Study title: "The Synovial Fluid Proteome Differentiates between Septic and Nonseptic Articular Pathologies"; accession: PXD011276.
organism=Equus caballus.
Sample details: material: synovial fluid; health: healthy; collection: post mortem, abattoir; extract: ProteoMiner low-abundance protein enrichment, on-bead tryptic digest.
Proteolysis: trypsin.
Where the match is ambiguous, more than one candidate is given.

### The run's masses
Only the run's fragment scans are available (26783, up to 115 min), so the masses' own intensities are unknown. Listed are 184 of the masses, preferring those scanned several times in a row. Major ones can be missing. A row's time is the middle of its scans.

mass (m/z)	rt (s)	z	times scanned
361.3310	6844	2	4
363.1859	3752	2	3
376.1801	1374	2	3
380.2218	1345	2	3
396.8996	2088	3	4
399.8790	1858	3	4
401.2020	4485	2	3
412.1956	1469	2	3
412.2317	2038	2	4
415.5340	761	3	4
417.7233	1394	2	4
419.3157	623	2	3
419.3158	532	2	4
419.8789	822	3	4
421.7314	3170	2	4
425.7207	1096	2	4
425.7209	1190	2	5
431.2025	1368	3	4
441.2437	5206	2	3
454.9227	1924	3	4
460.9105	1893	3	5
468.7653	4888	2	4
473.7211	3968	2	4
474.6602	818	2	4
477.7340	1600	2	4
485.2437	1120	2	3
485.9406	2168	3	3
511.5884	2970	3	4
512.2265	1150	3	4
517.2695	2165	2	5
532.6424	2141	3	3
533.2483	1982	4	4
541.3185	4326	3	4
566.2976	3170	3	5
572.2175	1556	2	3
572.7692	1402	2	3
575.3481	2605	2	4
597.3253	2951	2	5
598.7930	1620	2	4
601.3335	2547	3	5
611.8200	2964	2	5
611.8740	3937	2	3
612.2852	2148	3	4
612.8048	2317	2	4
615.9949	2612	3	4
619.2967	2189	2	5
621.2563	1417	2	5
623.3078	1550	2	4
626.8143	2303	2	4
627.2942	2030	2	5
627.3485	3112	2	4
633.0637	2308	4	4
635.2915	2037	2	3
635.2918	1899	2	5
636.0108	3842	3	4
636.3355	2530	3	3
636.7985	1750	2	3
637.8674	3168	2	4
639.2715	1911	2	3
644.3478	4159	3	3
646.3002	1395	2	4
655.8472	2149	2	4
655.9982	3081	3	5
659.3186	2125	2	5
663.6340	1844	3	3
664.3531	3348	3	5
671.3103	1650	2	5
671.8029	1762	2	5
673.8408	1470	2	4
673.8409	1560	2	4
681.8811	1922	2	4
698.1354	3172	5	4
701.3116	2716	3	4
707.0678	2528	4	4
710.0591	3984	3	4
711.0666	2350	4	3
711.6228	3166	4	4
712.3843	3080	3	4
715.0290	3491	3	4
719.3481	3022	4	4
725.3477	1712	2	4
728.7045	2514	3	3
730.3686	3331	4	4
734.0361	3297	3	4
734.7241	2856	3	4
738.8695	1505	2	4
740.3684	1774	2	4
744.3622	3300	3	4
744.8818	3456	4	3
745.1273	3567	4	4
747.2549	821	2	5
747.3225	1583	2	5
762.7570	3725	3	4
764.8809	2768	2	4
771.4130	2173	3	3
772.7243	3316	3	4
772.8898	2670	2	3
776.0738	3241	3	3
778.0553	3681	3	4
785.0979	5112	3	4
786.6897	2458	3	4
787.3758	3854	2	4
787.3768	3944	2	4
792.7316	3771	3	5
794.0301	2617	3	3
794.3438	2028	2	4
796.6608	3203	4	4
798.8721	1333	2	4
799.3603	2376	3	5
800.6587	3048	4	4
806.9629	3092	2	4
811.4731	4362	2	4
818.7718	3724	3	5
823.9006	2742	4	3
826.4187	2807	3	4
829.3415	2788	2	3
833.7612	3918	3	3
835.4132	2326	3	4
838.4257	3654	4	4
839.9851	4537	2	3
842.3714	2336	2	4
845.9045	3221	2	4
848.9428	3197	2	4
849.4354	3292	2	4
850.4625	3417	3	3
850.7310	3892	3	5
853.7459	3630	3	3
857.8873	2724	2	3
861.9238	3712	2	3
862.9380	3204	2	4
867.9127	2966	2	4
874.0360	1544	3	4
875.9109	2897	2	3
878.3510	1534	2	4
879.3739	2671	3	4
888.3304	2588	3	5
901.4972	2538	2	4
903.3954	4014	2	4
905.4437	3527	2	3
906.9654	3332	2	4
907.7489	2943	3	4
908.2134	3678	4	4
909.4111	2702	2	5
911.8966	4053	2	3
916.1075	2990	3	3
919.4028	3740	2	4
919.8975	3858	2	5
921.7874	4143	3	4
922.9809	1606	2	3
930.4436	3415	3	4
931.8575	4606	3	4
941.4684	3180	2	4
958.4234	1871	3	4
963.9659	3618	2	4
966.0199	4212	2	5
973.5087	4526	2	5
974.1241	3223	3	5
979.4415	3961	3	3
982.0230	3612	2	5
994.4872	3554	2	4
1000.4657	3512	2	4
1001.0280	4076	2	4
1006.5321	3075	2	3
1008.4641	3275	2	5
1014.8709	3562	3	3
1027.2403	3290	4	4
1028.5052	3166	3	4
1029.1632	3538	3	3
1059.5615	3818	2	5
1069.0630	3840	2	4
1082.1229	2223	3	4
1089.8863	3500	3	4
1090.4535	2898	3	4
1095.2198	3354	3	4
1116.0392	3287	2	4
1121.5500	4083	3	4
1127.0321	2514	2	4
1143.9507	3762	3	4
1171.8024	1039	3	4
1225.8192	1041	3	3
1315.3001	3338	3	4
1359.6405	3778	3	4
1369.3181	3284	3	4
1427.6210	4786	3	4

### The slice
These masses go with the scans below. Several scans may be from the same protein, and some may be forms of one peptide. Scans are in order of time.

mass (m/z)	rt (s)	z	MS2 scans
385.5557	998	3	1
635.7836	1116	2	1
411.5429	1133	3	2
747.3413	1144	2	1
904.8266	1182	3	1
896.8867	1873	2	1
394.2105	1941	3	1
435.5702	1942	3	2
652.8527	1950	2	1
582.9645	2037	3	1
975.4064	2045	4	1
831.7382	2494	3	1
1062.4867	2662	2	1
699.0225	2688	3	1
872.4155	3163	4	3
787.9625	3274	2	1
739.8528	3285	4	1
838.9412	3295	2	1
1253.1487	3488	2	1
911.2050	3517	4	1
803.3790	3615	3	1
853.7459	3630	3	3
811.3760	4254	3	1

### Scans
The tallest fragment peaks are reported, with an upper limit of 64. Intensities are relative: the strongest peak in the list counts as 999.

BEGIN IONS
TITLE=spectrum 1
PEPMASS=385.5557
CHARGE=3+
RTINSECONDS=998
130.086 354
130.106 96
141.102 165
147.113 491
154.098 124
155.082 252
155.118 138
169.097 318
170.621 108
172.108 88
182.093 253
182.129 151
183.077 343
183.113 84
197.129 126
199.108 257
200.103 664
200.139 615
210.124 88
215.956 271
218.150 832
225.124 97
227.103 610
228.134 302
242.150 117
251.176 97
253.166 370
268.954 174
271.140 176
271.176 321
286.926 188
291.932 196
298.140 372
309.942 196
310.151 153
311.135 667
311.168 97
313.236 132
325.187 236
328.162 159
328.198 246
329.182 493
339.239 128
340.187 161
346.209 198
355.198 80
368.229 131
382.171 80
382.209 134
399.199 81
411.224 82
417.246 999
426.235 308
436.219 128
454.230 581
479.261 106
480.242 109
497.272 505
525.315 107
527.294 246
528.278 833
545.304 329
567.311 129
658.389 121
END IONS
Peptide matches:
1) AKAPELQAQAK (99%)
Peak identities: 147.11 is y1, 218.15 is y2, 346.21 is y3, 417.25 is y4, 545.30 is y5, 658.39 is y6, 200.14 is b2, 271.18 is b3, 368.23 is b4, 497.27 is b5, 130.09 is y1-17, 328.20 is y3-18, 329.18 is y3-17, 528.28 is y5-17, 182.13 is b2-18, 183.11 is b2-17, 253.17 is b3-18, 479.26 is b5-18, 480.24 is b5-17, 141.10 is internal AP-28, 169.10 is internal AP, 172.11 is internal QA-28, 199.11 is internal PE-28, 200.10 is internal QA, 227.10 is internal PE, 242.15 is internal LQ, 271.14 is internal AQA, 298.14 is internal APE, 328.16 is internal QAQ, 340.19 is internal PEL, 399.20 is internal QAQA, 411.22 is internal APEL, 426.24 is internal KAPE

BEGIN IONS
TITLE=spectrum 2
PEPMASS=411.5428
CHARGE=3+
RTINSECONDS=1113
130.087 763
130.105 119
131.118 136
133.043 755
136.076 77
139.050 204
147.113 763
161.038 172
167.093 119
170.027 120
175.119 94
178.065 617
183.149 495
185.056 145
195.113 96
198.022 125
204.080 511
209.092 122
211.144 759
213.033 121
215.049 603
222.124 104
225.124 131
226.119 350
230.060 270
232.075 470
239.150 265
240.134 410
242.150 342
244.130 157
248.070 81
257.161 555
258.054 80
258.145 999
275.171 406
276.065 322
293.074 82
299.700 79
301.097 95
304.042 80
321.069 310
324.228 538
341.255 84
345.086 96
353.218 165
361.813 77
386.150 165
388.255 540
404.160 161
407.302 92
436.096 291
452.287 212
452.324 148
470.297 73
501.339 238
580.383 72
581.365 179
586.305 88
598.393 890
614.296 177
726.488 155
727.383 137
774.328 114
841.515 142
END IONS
Peptide matches:
1) AC[Carbamidomethyl]C[Carbamidomethyl]DKPLLQK (99%)
Peak identities: 147.11 is y1, 275.17 is y2, 388.26 is y3, 501.34 is y4, 598.39 is y5, 299.70 is y5^2+, 726.49 is y6, 841.52 is y7, 232.08 is b2, 130.09 is y1-17, 257.16 is y2-18, 258.15 is y2-17, 581.37 is y5-17, 204.08 is a2, 324.23 is internal PLL, 404.16 is internal C[Carbamidomethyl]DK, 436.10 is internal C[Carbamidomethyl]C[Carbamidomethyl]D, 452.29 is internal PLLQ, 452.32 is internal KPLL, 133.04 is imm(C(cam))

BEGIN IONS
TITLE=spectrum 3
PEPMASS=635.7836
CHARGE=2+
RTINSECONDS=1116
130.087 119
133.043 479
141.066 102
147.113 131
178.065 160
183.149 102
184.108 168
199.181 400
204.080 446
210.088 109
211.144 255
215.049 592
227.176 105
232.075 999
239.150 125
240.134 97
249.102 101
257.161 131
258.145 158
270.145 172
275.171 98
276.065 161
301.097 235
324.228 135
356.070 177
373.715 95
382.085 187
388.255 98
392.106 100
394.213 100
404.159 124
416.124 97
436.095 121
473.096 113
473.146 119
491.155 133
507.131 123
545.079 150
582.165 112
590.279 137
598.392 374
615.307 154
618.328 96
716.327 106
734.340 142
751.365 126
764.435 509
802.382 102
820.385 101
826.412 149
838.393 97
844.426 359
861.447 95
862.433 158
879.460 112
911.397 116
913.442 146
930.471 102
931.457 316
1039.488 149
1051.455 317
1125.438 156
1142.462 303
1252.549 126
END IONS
Relative to scan 2, this peptide measures about 37.95 Da heavier. Recurring here: scan 2's b2, y1, y2, y3 and y5. Shifted by that mass: that scan's y7 to 879.46.
Peptide matches:
1) AC[Carbamidomethyl]C[Carbamidomethyl]DKPLLQK, carrying a calcium ion in place of two protons (+37.947 Da) at an undetermined site (90%)
Peak identities: 147.11 is y1, 275.17 is y2, 388.26 is y3, 598.39 is y5, 879.46 is y7, 1039.49 is y8, 232.08 is b2, 392.11 is b3, 545.08 is b4, 130.09 is y1-17, 257.16 is y2-18, 258.15 is y2-17, 861.45 is y7-18, 862.43 is y7-17, 204.08 is a2, 324.23 is internal PLL, 133.04 is imm(C(cam))

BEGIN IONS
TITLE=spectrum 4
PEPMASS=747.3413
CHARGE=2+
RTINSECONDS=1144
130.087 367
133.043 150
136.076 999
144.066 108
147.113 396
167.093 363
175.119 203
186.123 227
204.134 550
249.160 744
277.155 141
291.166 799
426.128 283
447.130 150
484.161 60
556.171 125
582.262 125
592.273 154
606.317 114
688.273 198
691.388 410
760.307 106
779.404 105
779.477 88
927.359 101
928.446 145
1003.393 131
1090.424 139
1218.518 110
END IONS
Peptide matches:
1) YIC[Carbamidomethyl]EH[Carbamidomethyl]QDSISGK (75%)
2) something unlisted (25%)
Peak identities: 147.11 is y1, 204.13 is y2, 291.17 is y3, 928.45 is y8, 277.16 is b2, 760.31 is b5, 1003.39 is b7, 1090.42 is b8, 130.09 is y1-17, 186.12 is y2-18, 249.16 is a2, 484.16 is internal C[Carbamidomethyl]EH[Carbamidomethyl], 133.04 is imm(C(cam)), 136.08 is imm(Y)

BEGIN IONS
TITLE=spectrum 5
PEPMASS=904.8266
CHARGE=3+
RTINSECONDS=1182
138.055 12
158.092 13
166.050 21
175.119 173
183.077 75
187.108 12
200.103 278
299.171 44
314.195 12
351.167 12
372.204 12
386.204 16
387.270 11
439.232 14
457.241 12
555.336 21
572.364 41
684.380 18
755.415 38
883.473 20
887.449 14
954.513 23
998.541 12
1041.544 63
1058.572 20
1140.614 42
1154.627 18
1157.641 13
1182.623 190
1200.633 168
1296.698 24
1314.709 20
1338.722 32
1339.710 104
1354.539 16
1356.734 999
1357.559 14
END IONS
Peptide matches: no reliable match

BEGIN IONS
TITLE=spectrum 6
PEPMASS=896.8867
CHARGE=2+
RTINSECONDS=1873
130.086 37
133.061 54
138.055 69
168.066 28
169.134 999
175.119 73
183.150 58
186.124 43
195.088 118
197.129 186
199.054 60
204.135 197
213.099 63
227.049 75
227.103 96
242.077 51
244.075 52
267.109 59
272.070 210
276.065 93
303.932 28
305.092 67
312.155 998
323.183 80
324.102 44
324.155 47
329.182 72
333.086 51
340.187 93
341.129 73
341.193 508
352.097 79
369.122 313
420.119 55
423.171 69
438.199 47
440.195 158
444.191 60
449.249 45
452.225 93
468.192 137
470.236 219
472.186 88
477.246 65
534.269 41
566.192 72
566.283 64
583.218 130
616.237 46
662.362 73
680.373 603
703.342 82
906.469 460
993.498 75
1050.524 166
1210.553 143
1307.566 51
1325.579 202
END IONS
Peptide matches:
1) C[Carbamidomethyl]Q[Ammonia-loss]PVDC[Carbamidomethyl]GSPEPIEHGK (75%)
2) something unlisted (25%)
Peak identities: 204.14 is y2, 341.19 is y3, 470.24 is y4, 680.37 is y6, 906.47 is y8, 993.50 is y9, 1050.52 is y10, 1210.55 is y11, 1325.58 is y12, 272.07 is b2, 369.12 is b3, 468.19 is b4, 583.22 is b5, 130.09 is y1-17, 186.12 is y2-18, 323.18 is y3-18, 452.23 is y4-18, 662.36 is y6-18, 1307.57 is y12-18, 352.10 is b3-17, 566.19 is b5-17, 244.08 is a2, 341.13 is a3, 440.20 is a4, 169.13 is internal PV-28, 195.09 is internal HG, 197.13 is internal PV, 227.10 is internal PE, 267.11 is internal EH, 276.07 is internal DC[Carbamidomethyl], 305.09 is internal C[Carbamidomethyl]GS, 312.16 is internal PVD, 324.16 is internal PEP, 333.09 is internal DC[Carbamidomethyl]G, 340.19 is internal EPI, 420.12 is internal DC[Carbamidomethyl]GS, 472.19 is internal PVDC[Carbamidomethyl], 477.25 is internal PIEH, 534.27 is internal PIEHG, 566.28 is internal PEPIE, 616.24 is internal PVDC[Carbamidomethyl]GS, 703.34 is internal PEPIEH

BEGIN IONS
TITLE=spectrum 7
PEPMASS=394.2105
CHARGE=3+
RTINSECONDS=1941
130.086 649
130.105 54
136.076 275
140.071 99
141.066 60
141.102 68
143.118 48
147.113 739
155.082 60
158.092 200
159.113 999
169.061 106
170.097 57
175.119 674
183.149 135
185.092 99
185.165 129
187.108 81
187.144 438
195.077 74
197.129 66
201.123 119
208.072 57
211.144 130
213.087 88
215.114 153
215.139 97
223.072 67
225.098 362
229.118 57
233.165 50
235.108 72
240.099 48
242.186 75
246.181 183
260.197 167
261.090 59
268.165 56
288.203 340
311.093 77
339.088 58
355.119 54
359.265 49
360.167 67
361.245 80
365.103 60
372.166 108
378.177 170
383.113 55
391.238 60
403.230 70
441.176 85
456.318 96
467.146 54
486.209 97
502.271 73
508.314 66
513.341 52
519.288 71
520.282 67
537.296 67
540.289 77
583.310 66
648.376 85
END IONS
Peptide matches:
1) TQEQLTPLVK, carrying an aluminium ion in place of three protons (+23.958 Da) at an undetermined site (90%)
Peak identities: 147.11 is y1, 246.18 is y2, 359.27 is y3, 456.32 is y4, 540.29 is y9^2+, 383.11 is b3, 130.09 is y1-17, 213.09 is b2-17, 365.10 is b3-18, 355.12 is a3

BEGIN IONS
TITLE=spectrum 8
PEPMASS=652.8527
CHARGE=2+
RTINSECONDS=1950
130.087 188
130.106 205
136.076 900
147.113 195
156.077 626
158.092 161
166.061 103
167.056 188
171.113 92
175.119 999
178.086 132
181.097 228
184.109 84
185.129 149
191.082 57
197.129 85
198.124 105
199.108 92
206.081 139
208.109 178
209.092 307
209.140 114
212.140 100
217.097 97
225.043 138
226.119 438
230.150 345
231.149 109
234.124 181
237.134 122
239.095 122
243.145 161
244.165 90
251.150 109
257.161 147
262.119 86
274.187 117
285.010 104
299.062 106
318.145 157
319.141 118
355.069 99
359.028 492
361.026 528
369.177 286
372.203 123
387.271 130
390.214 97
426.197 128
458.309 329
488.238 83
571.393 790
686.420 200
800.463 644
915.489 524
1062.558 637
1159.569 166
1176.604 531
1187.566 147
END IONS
Peptide matches:
1) KNFDNDIALVR (99%)
Peak identities: 175.12 is y1, 274.19 is y2, 387.27 is y3, 458.31 is y4, 571.39 is y5, 686.42 is y6, 800.46 is y7, 915.49 is y8, 1062.56 is y9, 1176.60 is y10, 243.15 is b2, 390.21 is b3, 158.09 is y1-17, 257.16 is y2-17, 1159.57 is y10-17, 226.12 is b2-17, 372.20 is b3-18, 185.13 is internal IA, 234.12 is internal NF-28, 262.12 is internal NF

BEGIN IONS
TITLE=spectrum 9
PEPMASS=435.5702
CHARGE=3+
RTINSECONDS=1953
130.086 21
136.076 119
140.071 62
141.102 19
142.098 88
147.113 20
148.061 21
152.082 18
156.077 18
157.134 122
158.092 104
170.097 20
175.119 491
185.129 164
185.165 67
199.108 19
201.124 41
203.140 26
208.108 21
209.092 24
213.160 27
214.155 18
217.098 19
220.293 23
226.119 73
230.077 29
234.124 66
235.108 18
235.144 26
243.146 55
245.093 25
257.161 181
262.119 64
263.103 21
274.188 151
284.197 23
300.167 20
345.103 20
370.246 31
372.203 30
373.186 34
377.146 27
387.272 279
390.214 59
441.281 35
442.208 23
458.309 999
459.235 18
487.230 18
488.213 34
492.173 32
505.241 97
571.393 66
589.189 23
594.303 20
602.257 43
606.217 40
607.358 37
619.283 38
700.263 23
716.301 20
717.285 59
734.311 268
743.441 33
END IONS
Same neutral mass as scan 8, at another charge and at about the same time. Shared peaks include scan 8's b2, b3, y1, y2, y3, y4 and y5.
Peptide matches:
1) KNFDNDIALVR (99%)
Peak identities: 175.12 is y1, 274.19 is y2, 387.27 is y3, 458.31 is y4, 571.39 is y5, 243.15 is b2, 390.21 is b3, 505.24 is b4, 619.28 is b5, 734.31 is b6, 158.09 is y1-17, 257.16 is y2-17, 370.25 is y3-17, 441.28 is y4-17, 226.12 is b2-17, 372.20 is b3-18, 373.19 is b3-17, 487.23 is b4-18, 488.21 is b4-17, 602.26 is b5-17, 716.30 is b6-18, 717.29 is b6-17, 157.13 is internal IA-28, 185.13 is internal IA, 185.17 is internal LV-28, 213.16 is internal LV, 230.08 is internal DN, 234.12 is internal NF-28, 235.11 is internal FD-28, 262.12 is internal NF, 263.10 is internal FD, 284.20 is internal ALV, 345.10 is internal DND, 377.15 is internal NFD, 492.17 is internal FDND

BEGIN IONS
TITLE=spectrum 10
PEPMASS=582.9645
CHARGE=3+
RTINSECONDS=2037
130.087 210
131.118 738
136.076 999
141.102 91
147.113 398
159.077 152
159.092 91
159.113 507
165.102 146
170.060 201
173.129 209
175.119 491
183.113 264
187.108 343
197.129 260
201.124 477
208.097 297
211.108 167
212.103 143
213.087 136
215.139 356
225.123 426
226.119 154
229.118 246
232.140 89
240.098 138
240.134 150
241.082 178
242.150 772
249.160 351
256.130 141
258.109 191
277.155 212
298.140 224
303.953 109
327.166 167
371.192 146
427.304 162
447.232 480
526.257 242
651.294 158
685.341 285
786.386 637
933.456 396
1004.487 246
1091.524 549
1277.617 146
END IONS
Peptide matches:
1) LQEVSVSAFTTHSQGR (99%)
Peak identities: 175.12 is y1, 232.14 is y2, 447.23 is y4, 685.34 is y6, 786.39 is y7, 933.46 is y8, 1004.49 is y9, 1091.52 is y10, 1277.62 is y12, 242.15 is b2, 371.19 is b3, 225.12 is b2-17

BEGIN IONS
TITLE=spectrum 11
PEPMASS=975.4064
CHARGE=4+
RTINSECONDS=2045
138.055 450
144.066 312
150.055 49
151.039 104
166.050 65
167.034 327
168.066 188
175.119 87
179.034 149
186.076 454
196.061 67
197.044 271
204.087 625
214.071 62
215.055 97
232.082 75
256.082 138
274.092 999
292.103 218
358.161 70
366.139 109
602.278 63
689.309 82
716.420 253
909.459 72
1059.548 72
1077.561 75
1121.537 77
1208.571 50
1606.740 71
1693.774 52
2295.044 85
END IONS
Peptide matches: none found

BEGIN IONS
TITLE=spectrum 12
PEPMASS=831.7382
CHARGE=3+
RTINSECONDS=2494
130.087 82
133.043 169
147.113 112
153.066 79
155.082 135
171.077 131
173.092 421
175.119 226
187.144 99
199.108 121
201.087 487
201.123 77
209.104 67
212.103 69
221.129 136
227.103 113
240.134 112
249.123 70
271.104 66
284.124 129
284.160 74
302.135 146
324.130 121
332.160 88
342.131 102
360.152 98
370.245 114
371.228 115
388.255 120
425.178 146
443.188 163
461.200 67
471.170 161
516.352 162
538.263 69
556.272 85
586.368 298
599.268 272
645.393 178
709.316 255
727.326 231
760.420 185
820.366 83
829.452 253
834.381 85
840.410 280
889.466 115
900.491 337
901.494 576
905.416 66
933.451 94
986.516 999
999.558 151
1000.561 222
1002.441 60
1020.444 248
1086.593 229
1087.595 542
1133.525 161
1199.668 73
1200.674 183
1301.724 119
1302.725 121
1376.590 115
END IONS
Peptide matches:
1) AETFTFHADIC[Carbamidomethyl]TLPEDEKQIK (99%)
Peak identities: 147.11 is y1, 388.26 is y3, 516.35 is y4, 645.39 is y5, 760.42 is y6, 889.47 is y7, 986.52 is y8, 201.09 is b2, 302.14 is b3, 834.38 is b7, 905.42 is b8, 1020.44 is b9, 1133.53 is b10, 130.09 is y1-17, 370.25 is y3-18, 371.23 is y3-17, 284.12 is b3-18, 1002.44 is b9-18, 1376.59 is b12-18, 173.09 is a2, 324.13 is internal HAD, 342.13 is internal PED, 471.17 is internal PEDE, 599.27 is internal PEDEK, 727.33 is internal PEDEKQ, 133.04 is imm(C(cam))
Probably co-isolated: SGSGATLSVAGADVQALR (2+, m/z 830.44): 175.12 is y1, 360.15 is b5, 461.20 is b6, 586.37 is y5, 829.45 is y8, 900.49 is y9, 999.56 is y10, 1086.59 is y11, 1199.67 is y12

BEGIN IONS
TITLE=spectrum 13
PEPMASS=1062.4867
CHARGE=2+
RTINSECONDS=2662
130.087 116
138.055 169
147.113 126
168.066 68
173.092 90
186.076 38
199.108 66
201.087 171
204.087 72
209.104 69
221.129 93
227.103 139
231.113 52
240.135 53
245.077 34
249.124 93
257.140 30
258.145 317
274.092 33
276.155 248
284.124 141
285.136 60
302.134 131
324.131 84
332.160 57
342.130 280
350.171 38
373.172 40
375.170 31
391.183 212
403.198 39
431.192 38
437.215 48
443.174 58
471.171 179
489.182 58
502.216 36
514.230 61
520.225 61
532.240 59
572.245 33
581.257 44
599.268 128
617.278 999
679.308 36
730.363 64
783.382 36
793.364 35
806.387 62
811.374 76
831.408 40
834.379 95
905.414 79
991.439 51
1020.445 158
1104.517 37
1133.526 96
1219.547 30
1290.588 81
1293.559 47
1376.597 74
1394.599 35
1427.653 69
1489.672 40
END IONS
Relative to scan 12, the neutral mass is about 369.23 Da lighter. Shared peaks include that scan's b2, b3, b7, b8, b9, b10 and y1. Shifted by that mass: that scan's y5 to 276.16 (y2 here), y6 to 391.18 (y3 here), y7 to 520.23 (y4 here), y8 to 617.28 (y5 here).
Peptide matches:
1) AETFTFHADIC[Carbamidomethyl]TLPEDEK (99%)
Peak identities: 147.11 is y1, 276.16 is y2, 391.18 is y3, 520.23 is y4, 617.28 is y5, 730.36 is y6, 831.41 is y7, 991.44 is y8, 1104.52 is y9, 1219.55 is y10, 1290.59 is y11, 1427.65 is y12, 201.09 is b2, 302.13 is b3, 834.38 is b7, 905.41 is b8, 1020.45 is b9, 1133.53 is b10, 1293.56 is b11, 1394.60 is b12, 130.09 is y1-17, 258.15 is y2-18, 373.17 is y3-18, 502.22 is y4-18, 599.27 is y5-18, 284.12 is b3-18, 431.19 is b4-18, 532.24 is b5-18, 679.31 is b6-18, 1376.60 is b12-18, 1489.67 is b13-18, 173.09 is a2, 806.39 is a7, 199.11 is internal PE-28, 209.10 is internal HA, 221.13 is internal TF-28, 227.10 is internal PE, 231.11 is internal TF-18, 245.08 is internal ED, 249.12 is internal TF, 257.14 is internal FH-28, 285.14 is internal FH, 324.13 is internal HAD, 332.16 is internal TFT-18, 342.13 is internal PED, 350.17 is internal TFT, 375.17 is internal IC[Carbamidomethyl]T, 437.22 is internal HADI, 471.17 is internal PEDE

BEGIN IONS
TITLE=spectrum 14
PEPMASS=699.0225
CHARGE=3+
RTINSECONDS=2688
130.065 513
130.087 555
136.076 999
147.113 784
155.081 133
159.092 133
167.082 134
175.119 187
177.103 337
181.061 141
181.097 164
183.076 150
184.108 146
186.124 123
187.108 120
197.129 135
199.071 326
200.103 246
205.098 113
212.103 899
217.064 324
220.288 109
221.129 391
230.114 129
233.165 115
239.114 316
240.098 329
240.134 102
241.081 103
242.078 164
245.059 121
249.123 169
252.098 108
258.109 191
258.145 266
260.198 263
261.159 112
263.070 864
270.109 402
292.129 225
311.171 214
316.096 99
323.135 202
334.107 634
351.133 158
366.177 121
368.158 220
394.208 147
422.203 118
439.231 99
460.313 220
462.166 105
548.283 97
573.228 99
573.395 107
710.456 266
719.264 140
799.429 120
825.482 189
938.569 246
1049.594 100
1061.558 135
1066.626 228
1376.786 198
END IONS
Peptide matches:
1) M[Oxidation]DAQQEPNVQLDHLSLLK (99%)
Peak identities: 147.11 is y1, 260.20 is y2, 460.31 is y4, 573.40 is y5, 710.46 is y6, 825.48 is y7, 938.57 is y8, 1066.63 is y9, 1376.79 is y12, 263.07 is b2, 334.11 is b3, 462.17 is b4, 719.26 is b6, 130.09 is y1-17, 1049.59 is y9-17, 199.07 is b2-64, 245.06 is b2-18, 270.11 is b3-64, 316.10 is b3-18, 311.17 is internal PNV, 366.18 is internal LDH, 439.23 is internal PNVQ

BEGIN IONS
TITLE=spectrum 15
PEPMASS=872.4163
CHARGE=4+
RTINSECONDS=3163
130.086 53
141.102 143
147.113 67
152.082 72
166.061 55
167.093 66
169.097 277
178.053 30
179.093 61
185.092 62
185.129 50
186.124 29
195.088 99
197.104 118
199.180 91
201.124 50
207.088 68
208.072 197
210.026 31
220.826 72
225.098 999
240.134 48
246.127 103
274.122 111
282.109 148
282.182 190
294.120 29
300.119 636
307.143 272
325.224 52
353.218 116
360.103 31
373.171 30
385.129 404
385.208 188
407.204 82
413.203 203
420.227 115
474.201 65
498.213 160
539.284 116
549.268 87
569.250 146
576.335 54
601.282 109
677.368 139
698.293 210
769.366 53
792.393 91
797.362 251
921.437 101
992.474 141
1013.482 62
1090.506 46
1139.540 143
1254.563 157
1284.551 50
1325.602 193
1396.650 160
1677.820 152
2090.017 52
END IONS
Peptide matches:
1) SHC[Carbamidomethyl]IAEVKEDDLPSDLPALAADFAEDKEIC[Carbamidomethyl]K (99%)
Peak identities: 147.11 is y1, 307.14 is y2, 420.23 is y3, 549.27 is y4, 677.37 is y5, 792.39 is y6, 921.44 is y7, 992.47 is y8, 1139.54 is y9, 1254.56 is y10, 1325.60 is y11, 1396.65 is y12, 1677.82 is y15, 2090.02 is y19, 225.10 is b2, 385.13 is b3, 498.21 is b4, 569.25 is b5, 698.29 is b6, 797.36 is b7, 1284.55 is b11, 130.09 is y1-17, 207.09 is b2-18, 197.10 is a2, 769.37 is a7, 141.10 is internal PA-28, 169.10 is internal PA, 185.09 is internal PS, 185.13 is internal IA, 246.13 is internal C[Carbamidomethyl]I-28, 274.12 is internal C[Carbamidomethyl]I, 282.11 is internal PSD-18, 282.18 is internal LPA, 300.12 is internal PSD, 353.22 is internal PALA, 360.10 is internal EDD, 373.17 is internal KED, 413.20 is internal DLPS, 474.20 is internal C[Carbamidomethyl]IAE, 539.28 is internal PALAAD

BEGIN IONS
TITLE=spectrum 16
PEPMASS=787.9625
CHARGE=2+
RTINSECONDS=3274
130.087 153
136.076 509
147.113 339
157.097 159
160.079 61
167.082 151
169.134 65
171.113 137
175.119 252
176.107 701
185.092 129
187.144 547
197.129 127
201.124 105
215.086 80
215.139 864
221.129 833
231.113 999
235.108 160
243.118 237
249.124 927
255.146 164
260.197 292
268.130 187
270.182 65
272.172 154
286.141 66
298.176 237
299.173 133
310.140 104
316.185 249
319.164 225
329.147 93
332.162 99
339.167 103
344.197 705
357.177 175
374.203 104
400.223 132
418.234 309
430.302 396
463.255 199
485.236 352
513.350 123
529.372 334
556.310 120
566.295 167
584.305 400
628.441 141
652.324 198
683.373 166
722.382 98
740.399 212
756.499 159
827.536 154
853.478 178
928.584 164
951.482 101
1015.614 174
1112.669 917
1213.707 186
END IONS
Peptide matches:
1) FTITPSTAQVVGILK (99%)
Peak identities: 147.11 is y1, 260.20 is y2, 430.30 is y4, 529.37 is y5, 628.44 is y6, 756.50 is y7, 827.54 is y8, 928.58 is y9, 1015.61 is y10, 1112.67 is y11, 1213.71 is y12, 249.12 is b2, 463.26 is b4, 130.09 is y1-17, 231.11 is b2-18, 344.20 is b3-18, 221.13 is a2, 157.10 is internal VG, 167.08 is internal PS-18, 171.11 is internal GI, 185.09 is internal PS, 187.14 is internal TI-28, 197.13 is internal TI-18, 215.14 is internal TI, 268.13 is internal TPS-18, 270.18 is internal VGI, 286.14 is internal TPS, 298.18 is internal TIT-18, 299.17 is internal AQV, 316.19 is internal TIT, 357.18 is internal PSTA, 400.22 is internal TAQV, 485.24 is internal PSTAQ, 584.31 is internal PSTAQV

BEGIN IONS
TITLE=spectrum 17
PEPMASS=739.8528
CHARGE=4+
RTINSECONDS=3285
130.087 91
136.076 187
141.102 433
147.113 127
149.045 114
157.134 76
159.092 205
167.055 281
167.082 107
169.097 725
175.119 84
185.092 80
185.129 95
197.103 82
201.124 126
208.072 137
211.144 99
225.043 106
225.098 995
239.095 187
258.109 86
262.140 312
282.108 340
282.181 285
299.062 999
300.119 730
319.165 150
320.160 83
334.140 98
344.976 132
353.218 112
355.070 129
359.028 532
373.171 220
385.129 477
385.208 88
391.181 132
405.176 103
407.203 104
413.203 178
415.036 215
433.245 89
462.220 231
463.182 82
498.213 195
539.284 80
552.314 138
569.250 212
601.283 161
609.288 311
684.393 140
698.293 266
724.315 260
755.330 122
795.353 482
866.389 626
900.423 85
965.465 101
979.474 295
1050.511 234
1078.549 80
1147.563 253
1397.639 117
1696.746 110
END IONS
Relative to scan 15, the neutral mass is about 530.25 Da lighter. Shared peaks include scan 15's b2, b3, b4, b5, b6 and y1. Moved by the same mass: that scan's y6 to 262.14 (y2 here), y7 to 391.18 (y3 here), y8 to 462.22 (y4 here), y9 to 609.29 (y5 here), y10 to 724.32 (y6 here).
Peptide matches:
1) SHC[Carbamidomethyl]IAEVKEDDLPSDLPALAADFAEDK (99%)
Peak identities: 147.11 is y1, 262.14 is y2, 391.18 is y3, 462.22 is y4, 609.29 is y5, 724.32 is y6, 795.35 is y7, 866.39 is y8, 979.47 is y9, 1050.51 is y10, 1147.56 is y11, 225.10 is b2, 385.13 is b3, 498.21 is b4, 569.25 is b5, 698.29 is b6, 1397.64 is b12, 1696.75 is b15, 130.09 is y1-17, 373.17 is y3-18, 197.10 is a2, 141.10 is internal PA-28, 157.13 is internal IA-28, 167.08 is internal PS-18, 169.10 is internal PA, 185.09 is internal PS, 185.13 is internal IA, 211.14 is internal LP, 258.11 is internal AAD, 282.11 is internal PSD-18, 282.18 is internal LPA, 300.12 is internal PSD, 334.14 is internal ADF, 353.22 is internal PALA, 405.18 is internal AADF, 413.20 is internal DLPS, 463.18 is internal DFAE, 539.28 is internal PALAAD

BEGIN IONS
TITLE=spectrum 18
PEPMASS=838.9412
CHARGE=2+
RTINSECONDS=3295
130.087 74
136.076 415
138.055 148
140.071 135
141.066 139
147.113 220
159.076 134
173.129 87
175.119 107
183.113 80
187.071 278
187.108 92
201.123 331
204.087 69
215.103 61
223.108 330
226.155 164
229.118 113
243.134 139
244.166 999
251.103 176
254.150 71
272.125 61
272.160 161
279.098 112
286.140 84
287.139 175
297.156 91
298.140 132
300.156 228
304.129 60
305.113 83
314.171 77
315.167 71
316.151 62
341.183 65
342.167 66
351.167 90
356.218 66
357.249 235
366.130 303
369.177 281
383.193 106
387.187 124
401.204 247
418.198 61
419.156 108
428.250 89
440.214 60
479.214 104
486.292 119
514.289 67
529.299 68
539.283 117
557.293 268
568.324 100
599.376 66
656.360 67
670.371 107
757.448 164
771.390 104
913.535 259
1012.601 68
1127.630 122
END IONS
Peptide matches:
1) ADLSYDVGVSALEIPK (99%)
Peak identities: 147.11 is y1, 244.17 is y2, 357.25 is y3, 486.29 is y4, 599.38 is y5, 757.45 is y7, 913.54 is y9, 1012.60 is y10, 1127.63 is y11, 187.07 is b2, 300.16 is b3, 387.19 is b4, 130.09 is y1-17, 226.16 is y2-18, 369.18 is b4-18, 159.08 is a2, 272.16 is a3, 173.13 is internal LS-28, 183.11 is internal LS-18, 187.11 is internal VS, 201.12 is internal LS, 215.10 is internal DV, 223.11 is internal SY-28, 229.12 is internal DL, 243.13 is internal LE, 251.10 is internal SY, 272.13 is internal DVG, 279.10 is internal YD, 298.14 is internal DLS-18, 314.17 is internal ALE, 315.17 is internal GVSA, 316.15 is internal DLS, 356.22 is internal LEI, 366.13 is internal SYD, 401.20 is internal SALE, 479.21 is internal DLSY, 136.08 is imm(Y)

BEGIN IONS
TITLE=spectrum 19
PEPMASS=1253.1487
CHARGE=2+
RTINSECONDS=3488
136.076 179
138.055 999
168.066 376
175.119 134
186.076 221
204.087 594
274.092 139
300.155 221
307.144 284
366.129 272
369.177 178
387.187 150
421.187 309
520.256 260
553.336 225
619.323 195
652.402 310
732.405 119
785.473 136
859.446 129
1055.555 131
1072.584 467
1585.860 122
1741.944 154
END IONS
Compared with scan 18, this peptide measures about 828.41 Da heavier. The peaks in common include scan 18's b3 and b4. Shifted by that mass: that scan's y2 to 1072.58 (y9 here), y7 to 1585.86 (y14 here), y9 to 1741.94 (y16 here).
Peptide matches:
1) ADLSYDVGVSALEIPKDIVVNC[Carbamidomethyl]K (90%)
Peak identities: 307.14 is y2, 421.19 is y3, 520.26 is y4, 619.32 is y5, 732.41 is y6, 1072.58 is y9, 1585.86 is y14, 1741.94 is y16, 300.16 is b3, 387.19 is b4, 1055.56 is y9-17, 369.18 is b4-18, 366.13 is internal SYD, 553.34 is internal PKDIV, 652.40 is internal PKDIVV, 136.08 is imm(Y)

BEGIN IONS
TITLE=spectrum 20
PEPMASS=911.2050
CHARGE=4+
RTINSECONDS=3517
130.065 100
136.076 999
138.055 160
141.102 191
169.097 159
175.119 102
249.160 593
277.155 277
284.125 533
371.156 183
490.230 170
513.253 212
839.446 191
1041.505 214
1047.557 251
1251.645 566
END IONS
Peptide matches:
1) YLESLDLSHNGLAALPADSFTSSPLSDVNLSHNR via the M+1 peak (55%)
2) something unlisted (45%)
Peak identities: 175.12 is y1, 513.25 is y4, 839.45 is y7, 1041.51 is y9, 1251.65 is y11, 277.16 is b2, 249.16 is a2, 141.10 is internal PA-28, 169.10 is internal PA, 284.13 is internal PAD, 371.16 is internal PADS, 136.08 is imm(Y)

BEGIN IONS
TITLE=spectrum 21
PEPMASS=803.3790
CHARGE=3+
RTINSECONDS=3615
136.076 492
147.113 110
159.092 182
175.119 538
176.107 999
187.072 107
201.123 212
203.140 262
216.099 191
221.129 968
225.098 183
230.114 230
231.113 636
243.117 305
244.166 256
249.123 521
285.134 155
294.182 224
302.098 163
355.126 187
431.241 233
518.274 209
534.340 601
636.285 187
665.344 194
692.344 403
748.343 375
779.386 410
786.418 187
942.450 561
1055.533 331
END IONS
Peptide matches:
1) FTFTQNEADADILYNFSHFK (90%)
Peak identities: 147.11 is y1, 294.18 is y2, 431.24 is y3, 518.27 is y4, 665.34 is y5, 779.39 is y6, 942.45 is y7, 1055.53 is y8, 249.12 is b2, 231.11 is b2-18, 221.13 is a2, 187.07 is internal AD, 225.10 is internal SH, 230.11 is internal TQ, 285.13 is internal HF, 302.10 is internal DAD, 136.08 is imm(Y)

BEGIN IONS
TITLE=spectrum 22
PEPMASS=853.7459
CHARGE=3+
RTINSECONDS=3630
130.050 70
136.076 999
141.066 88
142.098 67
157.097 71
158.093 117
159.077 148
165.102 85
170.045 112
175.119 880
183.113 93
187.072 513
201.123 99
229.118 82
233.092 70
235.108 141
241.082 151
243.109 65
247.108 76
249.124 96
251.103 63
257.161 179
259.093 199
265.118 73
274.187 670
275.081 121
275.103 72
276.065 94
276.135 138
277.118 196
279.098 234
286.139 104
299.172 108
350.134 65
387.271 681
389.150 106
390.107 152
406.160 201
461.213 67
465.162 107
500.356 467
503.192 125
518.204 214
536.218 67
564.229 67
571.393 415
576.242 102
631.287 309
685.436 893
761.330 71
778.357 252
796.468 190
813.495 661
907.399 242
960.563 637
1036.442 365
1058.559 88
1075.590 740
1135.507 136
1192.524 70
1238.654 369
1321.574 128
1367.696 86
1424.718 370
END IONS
Peptide matches:
1) KNC[Carbamidomethyl]DLFEEVGEYDFQNALIVR (99%)
Peak identities: 175.12 is y1, 274.19 is y2, 387.27 is y3, 500.36 is y4, 571.39 is y5, 685.44 is y6, 813.50 is y7, 960.56 is y8, 1075.59 is y9, 1238.65 is y10, 1367.70 is y11, 1424.72 is y12, 518.20 is b4, 631.29 is b5, 778.36 is b6, 907.40 is b7, 1036.44 is b8, 1135.51 is b9, 1192.52 is b10, 1321.57 is b11, 158.09 is y1-17, 257.16 is y2-17, 796.47 is y7-17, 1058.56 is y9-17, 761.33 is b6-17, 157.10 is internal VG, 159.08 is internal GE-28, 187.07 is internal GE, 201.12 is internal DL-28, 229.12 is internal DL, 241.08 is internal EE-18, 243.11 is internal QN, 249.12 is internal FE-28, 251.10 is internal YD-28, 259.09 is internal EE, 275.08 is internal NC[Carbamidomethyl], 276.07 is internal C[Carbamidomethyl]D, 276.14 is internal FQ, 277.12 is internal FE, 279.10 is internal YD, 286.14 is internal EVG, 299.17 is internal NAL, 350.13 is internal GEY, 389.15 is internal C[Carbamidomethyl]DL, 390.11 is internal NC[Carbamidomethyl]D, 406.16 is internal FEE, 461.21 is internal FQNA, 465.16 is internal GEYD, 503.19 is internal NC[Carbamidomethyl]DL, 536.22 is internal C[Carbamidomethyl]DLF, 136.08 is imm(Y)

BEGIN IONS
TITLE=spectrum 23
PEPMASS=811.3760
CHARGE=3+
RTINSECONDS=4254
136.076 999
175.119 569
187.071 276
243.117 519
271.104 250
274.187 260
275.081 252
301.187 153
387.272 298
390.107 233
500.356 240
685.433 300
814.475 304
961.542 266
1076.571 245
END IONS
Compared with scan 22, this peptide measures about 127.11 Da lighter. The peaks in common include that scan's y1, y2, y3, y4 and y6.
Peptide matches:
1) NC[Carbamidomethyl]DLFEEVGEYDFQ[Deamidated]NALIVR (95%)
Peak identities: 175.12 is y1, 274.19 is y2, 387.27 is y3, 500.36 is y4, 685.43 is y6, 814.48 is y7, 961.54 is y8, 1076.57 is y9, 275.08 is b2, 390.11 is b3, 187.07 is internal GE, 136.08 is imm(Y)

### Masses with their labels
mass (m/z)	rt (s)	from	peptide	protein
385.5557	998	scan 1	AKAPELQAQAK	a variant or close relative of APOA2
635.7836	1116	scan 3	AC[Carbamidomethyl]C[Carbamidomethyl]DKPLLQK, carrying a calcium ion in place of two protons (+37.947 Da) at an undetermined site	ALB
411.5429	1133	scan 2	AC[Carbamidomethyl]C[Carbamidomethyl]DKPLLQK	ALB
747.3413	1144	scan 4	YIC[Carbamidomethyl]EH[Carbamidomethyl]QDSISGK (uncertain)	ALB, if the peptide is right
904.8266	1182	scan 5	unlabelled	-
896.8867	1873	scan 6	C[Carbamidomethyl]Q[Ammonia-loss]PVDC[Carbamidomethyl]GSPEPIEHGK (uncertain)	C1S, if the peptide is right
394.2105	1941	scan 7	TQEQLTPLVK, carrying an aluminium ion in place of three protons (+23.958 Da) at an undetermined site	APOA2
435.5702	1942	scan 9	KNFDNDIALVR	C1S
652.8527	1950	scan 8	KNFDNDIALVR	C1S
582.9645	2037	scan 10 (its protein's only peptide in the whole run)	LQEVSVSAFTTHSQGR	TSKU (rests on one peptide)
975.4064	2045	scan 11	unlabelled	-
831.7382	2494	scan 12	AETFTFHADIC[Carbamidomethyl]TLPEDEKQIK	ALB
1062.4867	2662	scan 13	AETFTFHADIC[Carbamidomethyl]TLPEDEK	ALB
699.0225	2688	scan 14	M[Oxidation]DAQQEPNVQLDHLSLLK	NUCB1
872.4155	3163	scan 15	SHC[Carbamidomethyl]IAEVKEDDLPSDLPALAADFAEDKEIC[Carbamidomethyl]K	ALB
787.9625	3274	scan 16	FTITPSTAQVVGILK	CAPZA2
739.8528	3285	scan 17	SHC[Carbamidomethyl]IAEVKEDDLPSDLPALAADFAEDK	ALB
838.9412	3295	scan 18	ADLSYDVGVSALEIPK	hrg
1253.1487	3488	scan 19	ADLSYDVGVSALEIPKDIVVNC[Carbamidomethyl]K	hrg
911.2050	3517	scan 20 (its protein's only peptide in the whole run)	YLESLDLSHNGLAALPADSFTSSPLSDVNLSHNR via the M+1 peak (uncertain)	TSKU, if the peptide is right (rests on one peptide)
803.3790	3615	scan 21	FTFTQNEADADILYNFSHFK	TTLL12
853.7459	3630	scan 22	KNC[Carbamidomethyl]DLFEEVGEYDFQNALIVR	ALB
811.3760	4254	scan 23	NC[Carbamidomethyl]DLFEEVGEYDFQ[Deamidated]NALIVR	ALB

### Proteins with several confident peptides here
- Scans 1 and 7: 2 peptides of Apolipoprotein A-II (APOA2, P83704) or of its close relatives.
- Scans 2, 3, 12, 13, 15, 17, 22 and 23: 7 peptides of Albumin (ALB, P35747). These scans cover residues 300-340, 413-433 and 527-547 of its 607 residues. Scan 4 may belong here too.
- Scans 18 and 19: 2 peptides of Histidine-rich glycoprotein (hrg, A0A915VF08). These scans cover residues 223-245 of its 509 residues.